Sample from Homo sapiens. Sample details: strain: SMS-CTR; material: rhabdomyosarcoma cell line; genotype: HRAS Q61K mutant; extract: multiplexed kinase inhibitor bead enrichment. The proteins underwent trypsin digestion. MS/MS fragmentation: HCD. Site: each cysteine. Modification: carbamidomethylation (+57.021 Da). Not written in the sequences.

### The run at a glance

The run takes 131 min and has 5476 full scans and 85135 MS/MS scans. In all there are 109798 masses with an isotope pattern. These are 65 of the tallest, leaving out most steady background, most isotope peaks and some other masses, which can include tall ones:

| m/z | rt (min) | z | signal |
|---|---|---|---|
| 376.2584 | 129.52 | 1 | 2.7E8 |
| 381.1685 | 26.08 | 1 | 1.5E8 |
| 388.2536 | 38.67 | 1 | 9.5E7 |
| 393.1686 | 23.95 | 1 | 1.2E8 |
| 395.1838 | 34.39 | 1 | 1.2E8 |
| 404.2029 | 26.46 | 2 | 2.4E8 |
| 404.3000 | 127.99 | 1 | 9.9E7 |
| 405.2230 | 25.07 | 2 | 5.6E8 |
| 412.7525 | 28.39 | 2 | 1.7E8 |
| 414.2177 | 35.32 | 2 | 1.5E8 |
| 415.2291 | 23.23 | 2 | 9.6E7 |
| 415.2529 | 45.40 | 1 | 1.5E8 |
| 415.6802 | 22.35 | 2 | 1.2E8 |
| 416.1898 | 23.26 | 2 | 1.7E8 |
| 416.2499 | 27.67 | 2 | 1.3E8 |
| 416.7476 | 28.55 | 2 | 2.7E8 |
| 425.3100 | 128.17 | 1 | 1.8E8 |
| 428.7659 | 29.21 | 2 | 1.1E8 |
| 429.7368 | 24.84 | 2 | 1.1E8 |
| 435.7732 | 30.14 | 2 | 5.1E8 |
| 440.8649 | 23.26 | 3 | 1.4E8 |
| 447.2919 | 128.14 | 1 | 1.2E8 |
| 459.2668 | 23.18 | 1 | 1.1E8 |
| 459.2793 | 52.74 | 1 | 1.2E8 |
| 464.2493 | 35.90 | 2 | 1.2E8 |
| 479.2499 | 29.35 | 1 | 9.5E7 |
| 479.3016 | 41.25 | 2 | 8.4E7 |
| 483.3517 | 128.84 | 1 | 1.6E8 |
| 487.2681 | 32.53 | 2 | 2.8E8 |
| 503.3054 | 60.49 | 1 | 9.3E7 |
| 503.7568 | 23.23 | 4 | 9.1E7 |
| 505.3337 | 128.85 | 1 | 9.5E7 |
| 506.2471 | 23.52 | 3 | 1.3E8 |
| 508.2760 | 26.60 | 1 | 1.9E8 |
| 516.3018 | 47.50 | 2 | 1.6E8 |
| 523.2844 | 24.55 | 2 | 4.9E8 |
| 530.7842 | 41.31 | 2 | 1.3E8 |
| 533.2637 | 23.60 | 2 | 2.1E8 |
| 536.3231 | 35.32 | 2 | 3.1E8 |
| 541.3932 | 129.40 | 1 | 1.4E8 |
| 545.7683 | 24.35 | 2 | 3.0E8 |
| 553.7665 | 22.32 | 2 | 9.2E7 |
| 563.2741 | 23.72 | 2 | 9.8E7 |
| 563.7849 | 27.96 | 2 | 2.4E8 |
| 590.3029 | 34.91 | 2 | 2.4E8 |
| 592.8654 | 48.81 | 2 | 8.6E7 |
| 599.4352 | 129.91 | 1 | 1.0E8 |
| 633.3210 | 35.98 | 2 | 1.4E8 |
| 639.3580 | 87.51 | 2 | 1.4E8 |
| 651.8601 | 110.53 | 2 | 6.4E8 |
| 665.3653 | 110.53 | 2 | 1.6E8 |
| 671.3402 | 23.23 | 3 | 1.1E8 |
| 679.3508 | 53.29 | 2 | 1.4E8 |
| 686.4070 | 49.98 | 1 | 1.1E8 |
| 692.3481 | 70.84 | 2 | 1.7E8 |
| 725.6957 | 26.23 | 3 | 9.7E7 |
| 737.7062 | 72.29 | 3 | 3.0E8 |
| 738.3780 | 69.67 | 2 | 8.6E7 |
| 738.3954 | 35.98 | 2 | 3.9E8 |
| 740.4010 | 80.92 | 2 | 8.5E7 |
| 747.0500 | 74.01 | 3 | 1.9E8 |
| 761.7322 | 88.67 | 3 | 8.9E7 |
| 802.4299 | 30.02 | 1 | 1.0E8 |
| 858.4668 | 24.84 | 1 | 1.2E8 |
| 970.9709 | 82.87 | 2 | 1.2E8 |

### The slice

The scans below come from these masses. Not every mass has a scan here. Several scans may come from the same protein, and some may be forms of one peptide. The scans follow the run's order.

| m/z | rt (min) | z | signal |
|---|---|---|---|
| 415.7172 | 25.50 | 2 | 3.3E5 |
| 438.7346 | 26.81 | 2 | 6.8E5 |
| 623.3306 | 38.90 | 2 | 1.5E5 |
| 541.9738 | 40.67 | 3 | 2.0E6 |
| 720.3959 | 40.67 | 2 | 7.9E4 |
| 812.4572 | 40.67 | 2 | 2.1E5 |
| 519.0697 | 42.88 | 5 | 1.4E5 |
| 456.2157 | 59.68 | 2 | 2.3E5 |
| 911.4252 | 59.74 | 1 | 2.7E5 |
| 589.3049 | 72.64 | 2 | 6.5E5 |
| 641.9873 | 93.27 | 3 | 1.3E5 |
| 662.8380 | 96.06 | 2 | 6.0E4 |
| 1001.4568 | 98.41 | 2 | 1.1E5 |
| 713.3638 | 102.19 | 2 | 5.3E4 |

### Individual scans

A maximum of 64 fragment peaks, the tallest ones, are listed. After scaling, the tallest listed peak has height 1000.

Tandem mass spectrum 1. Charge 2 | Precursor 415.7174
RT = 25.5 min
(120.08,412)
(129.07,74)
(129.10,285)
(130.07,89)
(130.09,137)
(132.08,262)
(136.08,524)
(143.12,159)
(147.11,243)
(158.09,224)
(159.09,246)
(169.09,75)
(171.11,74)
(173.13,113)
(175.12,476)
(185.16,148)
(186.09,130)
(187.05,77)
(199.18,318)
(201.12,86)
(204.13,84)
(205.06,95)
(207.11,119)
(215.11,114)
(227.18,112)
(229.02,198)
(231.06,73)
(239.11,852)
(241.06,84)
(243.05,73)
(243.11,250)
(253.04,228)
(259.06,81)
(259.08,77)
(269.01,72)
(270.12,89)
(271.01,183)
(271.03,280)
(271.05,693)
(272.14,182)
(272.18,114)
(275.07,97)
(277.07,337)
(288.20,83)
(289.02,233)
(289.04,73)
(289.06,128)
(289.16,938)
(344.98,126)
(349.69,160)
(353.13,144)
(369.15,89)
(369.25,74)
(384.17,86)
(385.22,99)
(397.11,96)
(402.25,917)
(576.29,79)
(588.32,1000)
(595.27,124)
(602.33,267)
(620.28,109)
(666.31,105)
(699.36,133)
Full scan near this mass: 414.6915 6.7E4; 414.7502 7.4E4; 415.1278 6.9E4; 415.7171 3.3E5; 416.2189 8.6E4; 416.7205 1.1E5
Best hit: GGQWLGGR (prob. 95%)
Identified fragments: y5 (588.32), y3 (289.16), y4 (402.25), y1 (175.12), b3 (243.11), imm. W (159.09), y1-NH3 (158.09), y3-NH3 (272.14), y6-NH3 (699.36), a3 (215.11), y4-NH3 (385.22)

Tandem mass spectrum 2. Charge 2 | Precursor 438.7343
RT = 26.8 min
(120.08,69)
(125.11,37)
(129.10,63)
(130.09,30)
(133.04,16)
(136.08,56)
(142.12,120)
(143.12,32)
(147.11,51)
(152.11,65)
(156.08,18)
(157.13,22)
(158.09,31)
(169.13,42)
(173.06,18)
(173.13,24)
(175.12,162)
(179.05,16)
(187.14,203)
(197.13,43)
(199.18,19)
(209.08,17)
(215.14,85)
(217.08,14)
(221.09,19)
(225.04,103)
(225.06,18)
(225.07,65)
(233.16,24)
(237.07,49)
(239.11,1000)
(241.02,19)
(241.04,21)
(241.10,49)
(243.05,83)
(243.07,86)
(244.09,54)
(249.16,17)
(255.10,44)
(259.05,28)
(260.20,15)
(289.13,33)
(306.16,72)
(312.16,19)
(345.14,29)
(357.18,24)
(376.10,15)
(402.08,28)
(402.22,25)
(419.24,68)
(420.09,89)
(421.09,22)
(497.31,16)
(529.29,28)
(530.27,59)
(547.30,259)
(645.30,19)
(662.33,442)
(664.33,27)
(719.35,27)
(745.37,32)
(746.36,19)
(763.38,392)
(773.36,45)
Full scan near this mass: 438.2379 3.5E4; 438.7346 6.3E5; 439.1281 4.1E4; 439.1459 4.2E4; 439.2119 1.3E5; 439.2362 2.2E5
Best hit: LTDQLMR (prob. 99%)
Identified fragments: y5 (662.33), y6 (763.38), y4 (547.30), a2 (187.14), y1 (175.12), b2 (215.14), y2 (306.16), y3 (419.24), y4-NH3 (530.27), int(DQ) (244.09), b2-H2O (197.13), y2-NH3 (289.13), y6-H2O (745.37), y1-NH3 (158.09), int(TDQ) (345.14), y4-H2O (529.29), y3-NH3 (402.22), int(DQL) (357.18), b3-H2O (312.16), y5-NH3 (645.30), int(TD) (217.08)

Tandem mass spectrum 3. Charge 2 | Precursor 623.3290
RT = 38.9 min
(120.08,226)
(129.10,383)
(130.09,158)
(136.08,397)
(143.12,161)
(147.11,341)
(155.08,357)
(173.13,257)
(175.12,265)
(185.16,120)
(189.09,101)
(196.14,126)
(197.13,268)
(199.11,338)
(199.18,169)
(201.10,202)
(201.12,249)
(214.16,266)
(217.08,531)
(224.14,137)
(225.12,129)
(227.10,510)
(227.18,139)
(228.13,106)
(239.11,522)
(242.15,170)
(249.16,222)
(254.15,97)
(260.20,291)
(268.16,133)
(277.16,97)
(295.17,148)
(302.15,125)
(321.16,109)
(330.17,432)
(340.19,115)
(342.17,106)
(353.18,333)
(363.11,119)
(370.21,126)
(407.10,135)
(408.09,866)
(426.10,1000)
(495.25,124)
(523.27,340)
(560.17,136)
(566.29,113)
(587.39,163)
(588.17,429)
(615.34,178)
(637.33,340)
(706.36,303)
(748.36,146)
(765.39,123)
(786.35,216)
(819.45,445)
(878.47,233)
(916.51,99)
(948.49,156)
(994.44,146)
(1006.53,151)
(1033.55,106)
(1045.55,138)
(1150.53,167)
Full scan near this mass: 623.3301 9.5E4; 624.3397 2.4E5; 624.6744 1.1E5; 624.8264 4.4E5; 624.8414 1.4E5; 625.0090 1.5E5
Best hit: LSPEITTEDIK (prob. 90%)
Identified fragments: y7 (819.45), y1-H2O (129.10), y1 (147.11), y9²⁺ (523.27), y6 (706.36), y2 (260.20), a2 (173.13), b2 (201.12), y1-NH3 (130.09), y8 (948.49), y9 (1045.55)

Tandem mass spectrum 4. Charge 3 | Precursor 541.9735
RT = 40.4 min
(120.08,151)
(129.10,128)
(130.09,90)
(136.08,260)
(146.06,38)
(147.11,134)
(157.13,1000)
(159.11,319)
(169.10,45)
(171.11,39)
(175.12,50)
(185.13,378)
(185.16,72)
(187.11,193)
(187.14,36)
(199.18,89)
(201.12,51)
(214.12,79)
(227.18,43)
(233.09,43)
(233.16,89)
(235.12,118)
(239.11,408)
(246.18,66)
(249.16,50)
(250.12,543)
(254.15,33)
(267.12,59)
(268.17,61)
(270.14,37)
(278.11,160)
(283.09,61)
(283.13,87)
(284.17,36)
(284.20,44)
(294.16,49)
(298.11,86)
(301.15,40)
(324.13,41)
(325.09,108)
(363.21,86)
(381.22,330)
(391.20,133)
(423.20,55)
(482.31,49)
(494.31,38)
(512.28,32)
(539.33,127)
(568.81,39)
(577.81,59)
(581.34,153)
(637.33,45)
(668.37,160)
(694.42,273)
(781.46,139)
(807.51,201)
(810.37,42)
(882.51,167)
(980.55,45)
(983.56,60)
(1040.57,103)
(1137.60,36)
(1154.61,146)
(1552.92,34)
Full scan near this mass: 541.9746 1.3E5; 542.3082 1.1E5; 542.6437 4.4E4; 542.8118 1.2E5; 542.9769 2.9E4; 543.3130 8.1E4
Best hit: AIVSVNGTTIEGHVVK (prob. 99%)
Identified fragments: a2 (157.13), b2 (185.13), y8 (882.51), y6 (668.37), y11 (1154.61), y7 (781.46), y1 (147.11), y1-H2O (129.10), y5 (539.33), y10 (1040.57), y1-NH3 (130.09), y2 (246.18), y9 (983.56), y11²⁺ (577.81), int(EGHV) (423.20), y4 (482.31), int(GHV) (294.16), b3 (284.20), int(EGH) (324.13), int(SVN) (301.15), y11-H2O²⁺ (568.81), y11-NH3 (1137.60)

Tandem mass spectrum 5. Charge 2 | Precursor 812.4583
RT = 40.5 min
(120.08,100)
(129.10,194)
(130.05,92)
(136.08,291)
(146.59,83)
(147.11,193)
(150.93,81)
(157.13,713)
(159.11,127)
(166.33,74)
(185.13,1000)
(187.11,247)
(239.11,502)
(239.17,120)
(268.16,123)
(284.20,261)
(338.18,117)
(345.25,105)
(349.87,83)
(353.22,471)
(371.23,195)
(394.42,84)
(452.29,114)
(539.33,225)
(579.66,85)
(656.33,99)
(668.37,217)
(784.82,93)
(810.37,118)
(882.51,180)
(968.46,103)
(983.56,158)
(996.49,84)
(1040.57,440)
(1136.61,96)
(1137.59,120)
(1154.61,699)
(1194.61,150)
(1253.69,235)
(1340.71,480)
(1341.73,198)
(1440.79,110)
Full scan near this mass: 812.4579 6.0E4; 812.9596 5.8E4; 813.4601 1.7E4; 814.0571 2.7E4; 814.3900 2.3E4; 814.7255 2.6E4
The same neutral mass as scan 4, at another charge and at about the same time. Shared peaks include that scan's b3, y1, y5, y6, y8, y9, y10 and y11.
Best hit: AIVSVNGTTIEGHVVK (prob. 99%)
Identified fragments: b2 (185.13), a2 (157.13), y11 (1154.61), y13 (1340.71), b4-H2O (353.22), y10 (1040.57), b3 (284.20), int(VS) (187.11), y12 (1253.69), y5 (539.33), y6 (668.37), b4 (371.23), y1-H2O (129.10), y1 (147.11), y8 (882.51), y9 (983.56), int(VS-CO) (159.11), y11-NH3 (1137.59), b5-H2O (452.29), y3 (345.25), y11-H2O (1136.61)

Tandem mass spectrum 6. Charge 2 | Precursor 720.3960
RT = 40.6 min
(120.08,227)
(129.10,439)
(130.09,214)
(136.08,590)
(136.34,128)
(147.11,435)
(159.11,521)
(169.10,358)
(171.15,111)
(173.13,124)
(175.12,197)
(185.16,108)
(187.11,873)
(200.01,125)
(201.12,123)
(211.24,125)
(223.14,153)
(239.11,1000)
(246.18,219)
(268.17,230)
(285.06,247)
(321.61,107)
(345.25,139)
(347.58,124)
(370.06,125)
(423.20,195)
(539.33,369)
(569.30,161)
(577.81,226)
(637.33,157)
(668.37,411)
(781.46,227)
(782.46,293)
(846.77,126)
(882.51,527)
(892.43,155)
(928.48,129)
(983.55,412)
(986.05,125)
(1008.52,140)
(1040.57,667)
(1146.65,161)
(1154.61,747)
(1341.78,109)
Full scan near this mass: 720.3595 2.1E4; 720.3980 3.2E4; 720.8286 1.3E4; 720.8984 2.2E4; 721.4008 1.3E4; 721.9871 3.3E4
Relative to scan 4, this peptide measures about 184.12 Da lighter. The two peak together, so the shorter may have broken off the longer in the ion source. The peaks in common include scan 4's y5, y6, y7, y8, y9, y10, y11 and y11²⁺.
Best hit: VSVNGTTIEGHVVK (prob. 99%)
Identified fragments: b2 (187.11), y11 (1154.61), y10 (1040.57), y8 (882.51), a2 (159.11), y1-H2O (129.10), y1 (147.11), y9 (983.55), y6 (668.37), y5 (539.33), b2-H2O (169.10), b3-H2O (268.17), y7 (781.46), y11²⁺ (577.81), y2 (246.18), y1-NH3 (130.09), int(EGHV) (423.20), y11-NH3²⁺ (569.30), y3 (345.25)

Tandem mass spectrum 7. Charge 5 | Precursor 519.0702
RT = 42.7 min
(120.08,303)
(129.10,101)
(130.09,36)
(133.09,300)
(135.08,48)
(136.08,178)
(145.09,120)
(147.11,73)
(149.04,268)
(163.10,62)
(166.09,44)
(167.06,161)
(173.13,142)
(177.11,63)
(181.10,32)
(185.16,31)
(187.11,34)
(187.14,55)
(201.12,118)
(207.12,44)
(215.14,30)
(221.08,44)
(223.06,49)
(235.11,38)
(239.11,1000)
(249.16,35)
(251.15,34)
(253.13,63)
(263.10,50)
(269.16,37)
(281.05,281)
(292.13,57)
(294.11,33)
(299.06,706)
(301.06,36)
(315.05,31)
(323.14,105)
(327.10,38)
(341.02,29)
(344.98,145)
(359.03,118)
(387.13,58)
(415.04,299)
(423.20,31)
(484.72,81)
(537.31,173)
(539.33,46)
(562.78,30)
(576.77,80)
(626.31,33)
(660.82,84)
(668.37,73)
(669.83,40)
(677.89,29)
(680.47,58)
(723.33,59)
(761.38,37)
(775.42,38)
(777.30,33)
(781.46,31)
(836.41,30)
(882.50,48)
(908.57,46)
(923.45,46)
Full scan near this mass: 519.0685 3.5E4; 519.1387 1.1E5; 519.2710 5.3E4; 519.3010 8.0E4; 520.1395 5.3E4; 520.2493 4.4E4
Against scan 5, the neutral mass is about 967.41 Da heavier. The peaks in common include that scan's y1, y5, y6 and y8.
Best hit: FSTHESAAHAIVSVNGTTIEGHVVK (prob. 90%)
Identified fragments: imm. F (120.08), y3²⁺ (173.13), y1-H2O (129.10), b13-H2O²⁺ (660.82), b9²⁺ (484.72), b11²⁺ (576.77), y1 (147.11), y6 (668.37), y8 (882.50), y5 (539.33), b13²⁺ (669.83), b2 (235.11), y1-NH3 (130.09), b12²⁺ (626.31), y7 (781.46)

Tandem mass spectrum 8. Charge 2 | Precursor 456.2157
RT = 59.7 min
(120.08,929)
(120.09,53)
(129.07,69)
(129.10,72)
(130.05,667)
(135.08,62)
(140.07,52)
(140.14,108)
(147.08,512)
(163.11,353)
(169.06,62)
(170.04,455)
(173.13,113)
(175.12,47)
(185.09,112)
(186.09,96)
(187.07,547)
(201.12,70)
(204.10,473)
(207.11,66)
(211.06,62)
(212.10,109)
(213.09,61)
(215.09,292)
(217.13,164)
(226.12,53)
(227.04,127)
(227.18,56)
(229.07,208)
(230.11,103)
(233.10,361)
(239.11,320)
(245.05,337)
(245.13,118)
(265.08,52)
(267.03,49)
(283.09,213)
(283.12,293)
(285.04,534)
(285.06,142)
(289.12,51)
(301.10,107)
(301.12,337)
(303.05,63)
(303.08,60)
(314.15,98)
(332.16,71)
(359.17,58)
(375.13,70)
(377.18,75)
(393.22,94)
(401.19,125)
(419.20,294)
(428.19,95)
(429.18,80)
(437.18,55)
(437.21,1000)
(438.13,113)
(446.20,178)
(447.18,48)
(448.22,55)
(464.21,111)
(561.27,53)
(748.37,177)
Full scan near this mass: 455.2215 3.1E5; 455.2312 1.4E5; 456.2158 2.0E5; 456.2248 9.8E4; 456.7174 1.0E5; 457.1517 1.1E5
Best hit: QTFSPFGQ (prob. 99%)
Identified fragments: imm. F (120.08), y1-NH3 (130.05), y2-NH3 (187.07), y1 (147.08), y2 (204.10), b4-H2O (446.20), b4 (464.21), b2-H2O (212.10), b2 (230.11), int(FSP-H2O) (314.15), y2-H2O (186.09), b3 (377.18), int(FSP) (332.16), y1-H2O (129.07), b2-NH3 (213.09), b3-H2O (359.17), y4 (448.22), b5 (561.27), b4-NH3 (447.18)

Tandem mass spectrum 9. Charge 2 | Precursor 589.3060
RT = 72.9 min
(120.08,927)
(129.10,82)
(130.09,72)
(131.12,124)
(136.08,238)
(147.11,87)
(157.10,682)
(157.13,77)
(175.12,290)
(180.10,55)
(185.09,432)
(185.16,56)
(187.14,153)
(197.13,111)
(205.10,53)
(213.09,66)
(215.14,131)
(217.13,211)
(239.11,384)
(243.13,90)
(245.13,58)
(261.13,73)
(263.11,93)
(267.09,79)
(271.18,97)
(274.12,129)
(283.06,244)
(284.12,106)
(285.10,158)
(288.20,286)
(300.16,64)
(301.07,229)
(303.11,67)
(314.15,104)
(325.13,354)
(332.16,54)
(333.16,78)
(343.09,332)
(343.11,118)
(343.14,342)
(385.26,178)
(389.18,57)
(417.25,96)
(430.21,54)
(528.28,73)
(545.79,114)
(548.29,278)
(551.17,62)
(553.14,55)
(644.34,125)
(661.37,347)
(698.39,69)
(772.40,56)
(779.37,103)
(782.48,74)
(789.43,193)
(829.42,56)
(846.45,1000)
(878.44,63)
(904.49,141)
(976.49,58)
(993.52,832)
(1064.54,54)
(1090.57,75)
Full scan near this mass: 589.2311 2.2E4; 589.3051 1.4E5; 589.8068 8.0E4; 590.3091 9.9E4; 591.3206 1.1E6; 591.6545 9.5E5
Best hit: SPFGQIMEIR (prob. 99%)
Identified fragments: y7 (846.45), imm. F (120.08), y8 (993.52), a2 (157.10), b2 (185.09), y5 (661.37), y1 (175.12), y2 (288.20), y4 (548.29), int(PF-CO) (217.13), y6 (789.43), int(EI-CO) (215.14), y5-NH3 (644.34), y9²⁺ (545.79), b3-H2O (314.15), y3 (417.25), int(EI) (243.13), int(FGQ) (333.16), y9 (1090.57), y8-NH3 (976.49), int(PF) (245.13), b4 (389.18), y7-NH3 (829.42), y6-NH3 (772.40), int(PFGQ) (430.21), b3 (332.16), int(FG) (205.10)

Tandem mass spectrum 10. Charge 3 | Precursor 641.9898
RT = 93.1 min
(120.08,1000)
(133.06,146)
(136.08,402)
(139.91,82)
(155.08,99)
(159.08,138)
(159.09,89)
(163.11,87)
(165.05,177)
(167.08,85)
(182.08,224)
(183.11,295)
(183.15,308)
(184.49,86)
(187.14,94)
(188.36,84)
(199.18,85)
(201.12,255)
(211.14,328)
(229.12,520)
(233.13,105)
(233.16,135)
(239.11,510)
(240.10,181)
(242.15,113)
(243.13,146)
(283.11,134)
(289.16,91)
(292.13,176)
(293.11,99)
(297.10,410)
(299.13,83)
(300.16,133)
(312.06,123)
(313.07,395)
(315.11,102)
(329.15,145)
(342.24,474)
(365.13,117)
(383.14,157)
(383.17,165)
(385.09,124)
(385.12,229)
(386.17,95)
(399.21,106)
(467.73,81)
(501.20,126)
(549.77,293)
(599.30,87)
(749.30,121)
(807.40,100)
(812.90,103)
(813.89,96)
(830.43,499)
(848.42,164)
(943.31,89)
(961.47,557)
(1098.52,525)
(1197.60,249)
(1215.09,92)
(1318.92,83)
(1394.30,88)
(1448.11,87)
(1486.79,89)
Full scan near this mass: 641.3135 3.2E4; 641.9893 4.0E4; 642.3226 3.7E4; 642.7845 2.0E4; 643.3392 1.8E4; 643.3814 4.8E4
Best hit: LDAENAIVHMGGQWLGGR (prob. 90%)
Identified fragments: y9 (961.47), y10 (1098.52), b2 (229.12), y8 (830.43), y10²⁺ (549.77), a2 (201.12), y11 (1197.60), y16²⁺ (848.42), b3 (300.16), y15²⁺ (812.90), int(AENA) (386.17), y3 (289.16), imm. W (159.09), y11²⁺ (599.30)

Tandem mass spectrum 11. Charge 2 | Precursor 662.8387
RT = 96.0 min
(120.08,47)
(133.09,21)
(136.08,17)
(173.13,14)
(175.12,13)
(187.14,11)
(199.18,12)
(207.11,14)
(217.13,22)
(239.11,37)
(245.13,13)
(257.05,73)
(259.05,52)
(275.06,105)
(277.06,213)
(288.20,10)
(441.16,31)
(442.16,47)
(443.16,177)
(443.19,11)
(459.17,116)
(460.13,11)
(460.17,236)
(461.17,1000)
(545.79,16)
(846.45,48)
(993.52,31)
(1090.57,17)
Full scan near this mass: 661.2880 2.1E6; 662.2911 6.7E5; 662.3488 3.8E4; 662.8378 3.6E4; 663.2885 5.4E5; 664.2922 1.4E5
Compared with scan 9, the neutral mass is about 147.07 Da heavier. Recurring here: that scan's y1, y2, y7, y8, y9 and y9²⁺.
Best hit: FSPFGQIMEIR (prob. 90%)
Identified fragments: y7 (846.45), imm. F (120.08), y8 (993.52), y9 (1090.57), y9²⁺ (545.79), a2 (207.11), y1 (175.12), y2 (288.20)

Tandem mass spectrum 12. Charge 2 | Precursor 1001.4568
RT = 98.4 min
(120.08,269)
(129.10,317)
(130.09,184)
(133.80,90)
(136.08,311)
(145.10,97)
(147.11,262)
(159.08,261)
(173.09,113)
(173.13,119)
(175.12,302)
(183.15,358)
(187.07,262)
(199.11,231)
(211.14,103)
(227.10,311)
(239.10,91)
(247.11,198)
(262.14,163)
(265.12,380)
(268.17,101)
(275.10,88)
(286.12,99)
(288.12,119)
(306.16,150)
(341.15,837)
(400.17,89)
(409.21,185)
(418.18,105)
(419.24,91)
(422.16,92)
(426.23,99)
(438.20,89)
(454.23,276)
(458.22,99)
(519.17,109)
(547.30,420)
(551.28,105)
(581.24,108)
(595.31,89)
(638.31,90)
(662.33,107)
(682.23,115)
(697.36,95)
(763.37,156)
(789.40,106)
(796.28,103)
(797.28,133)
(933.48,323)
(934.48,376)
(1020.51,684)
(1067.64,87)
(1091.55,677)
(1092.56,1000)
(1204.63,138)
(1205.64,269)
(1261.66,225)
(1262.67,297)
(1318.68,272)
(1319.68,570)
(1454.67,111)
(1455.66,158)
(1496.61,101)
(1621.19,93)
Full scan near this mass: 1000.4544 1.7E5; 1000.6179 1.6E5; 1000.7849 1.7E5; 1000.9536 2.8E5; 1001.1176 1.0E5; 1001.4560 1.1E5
Against scan 2, the neutral mass is about 1125.45 Da heavier. Recurring here: scan 2's y1, y2, y3, y4, y5 and y6.
Best hit: CTVYCGGIASGLTDQLMR (prob. 90%)
Identified fragments: y9 (1020.51), y10 (1091.55), y4 (547.30), y8 13C (934.48), y8 (933.48), imm. Y (136.08), y1 (175.12), y12 13C (1262.67), y13 (1318.68), y12 (1261.66), y6 (763.37), y2 (306.16), y11 (1204.63), y5 (662.33), int(LTDQ) (458.22), y3 (419.24)

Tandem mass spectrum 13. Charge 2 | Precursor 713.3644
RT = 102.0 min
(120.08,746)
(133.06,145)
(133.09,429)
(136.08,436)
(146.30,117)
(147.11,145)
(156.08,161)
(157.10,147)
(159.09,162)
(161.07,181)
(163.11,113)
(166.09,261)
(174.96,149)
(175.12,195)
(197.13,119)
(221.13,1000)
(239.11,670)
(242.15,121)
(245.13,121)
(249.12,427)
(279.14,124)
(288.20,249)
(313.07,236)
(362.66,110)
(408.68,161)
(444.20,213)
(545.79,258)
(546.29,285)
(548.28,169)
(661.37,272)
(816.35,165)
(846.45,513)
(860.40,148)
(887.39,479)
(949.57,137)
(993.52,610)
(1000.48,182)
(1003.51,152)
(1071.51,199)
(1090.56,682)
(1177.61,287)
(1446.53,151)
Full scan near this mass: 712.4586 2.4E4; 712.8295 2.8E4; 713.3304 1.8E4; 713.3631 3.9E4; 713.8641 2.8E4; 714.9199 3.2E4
Relative to scan 11, this peptide measures about 101.05 Da heavier. The peaks in common include that scan's y1, y2, y7, y8, y9 and y9²⁺.
Best hit: TFSPFGQIMEIR (prob. 99%)
Identified fragments: a2 (221.13), imm. F (120.08), y9 (1090.56), y8 (993.52), y7 (846.45), b2 (249.12), y10 (1177.61), y9²⁺ 13C (546.29), y5 (661.37), y9²⁺ (545.79), y2 (288.20), y1 (175.12), y4 (548.28), int(PF) (245.13), int(QI) (242.15)

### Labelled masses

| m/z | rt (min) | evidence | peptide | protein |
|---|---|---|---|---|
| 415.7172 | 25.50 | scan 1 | GGQWLGGR | TIAL1 (or a close relative) |
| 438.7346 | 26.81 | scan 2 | LTDQLMR | TIAL1 |
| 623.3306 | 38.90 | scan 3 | LSPEITTEDIK | TIAL1 (or a close relative) |
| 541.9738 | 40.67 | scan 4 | AIVSVNGTTIEGHVVK | TIAL1 (or a close relative) |
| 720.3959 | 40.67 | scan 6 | VSVNGTTIEGHVVK | TIAL1 (or a close relative) |
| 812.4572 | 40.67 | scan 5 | AIVSVNGTTIEGHVVK | TIAL1 (or a close relative) |
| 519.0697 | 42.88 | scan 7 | FSTHESAAHAIVSVNGTTIEGHVVK | TIAL1 |
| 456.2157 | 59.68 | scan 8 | QTFSPFGQ | TIAL1 (or a close relative) |
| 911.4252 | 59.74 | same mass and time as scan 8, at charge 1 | QTFSPFGQ | TIAL1 (or a close relative) |
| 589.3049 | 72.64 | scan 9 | SPFGQIMEIR | TIAL1 (or a close relative) |
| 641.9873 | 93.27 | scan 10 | LDAENAIVHMGGQWLGGR | TIAL1 |
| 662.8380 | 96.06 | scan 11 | FSPFGQIMEIR | TIAL1 (or a close relative) |
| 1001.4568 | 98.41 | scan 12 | CTVYCGGIASGLTDQLMR | TIAL1 |
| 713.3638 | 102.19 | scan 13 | TFSPFGQIMEIR | TIAL1 (or a close relative) |

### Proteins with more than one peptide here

- Scans 1, 2, 3, 4, 5, 6, 7, 8, 9, 10, 11, 12 and 13: 12 peptides of Nucleolysin TIAR (TIAL1, Q01085). These scans cover residues 104-114, 149-166, 205-235 and 247-271 of its 375 residues. 8 of the peptides could also come from a close relative.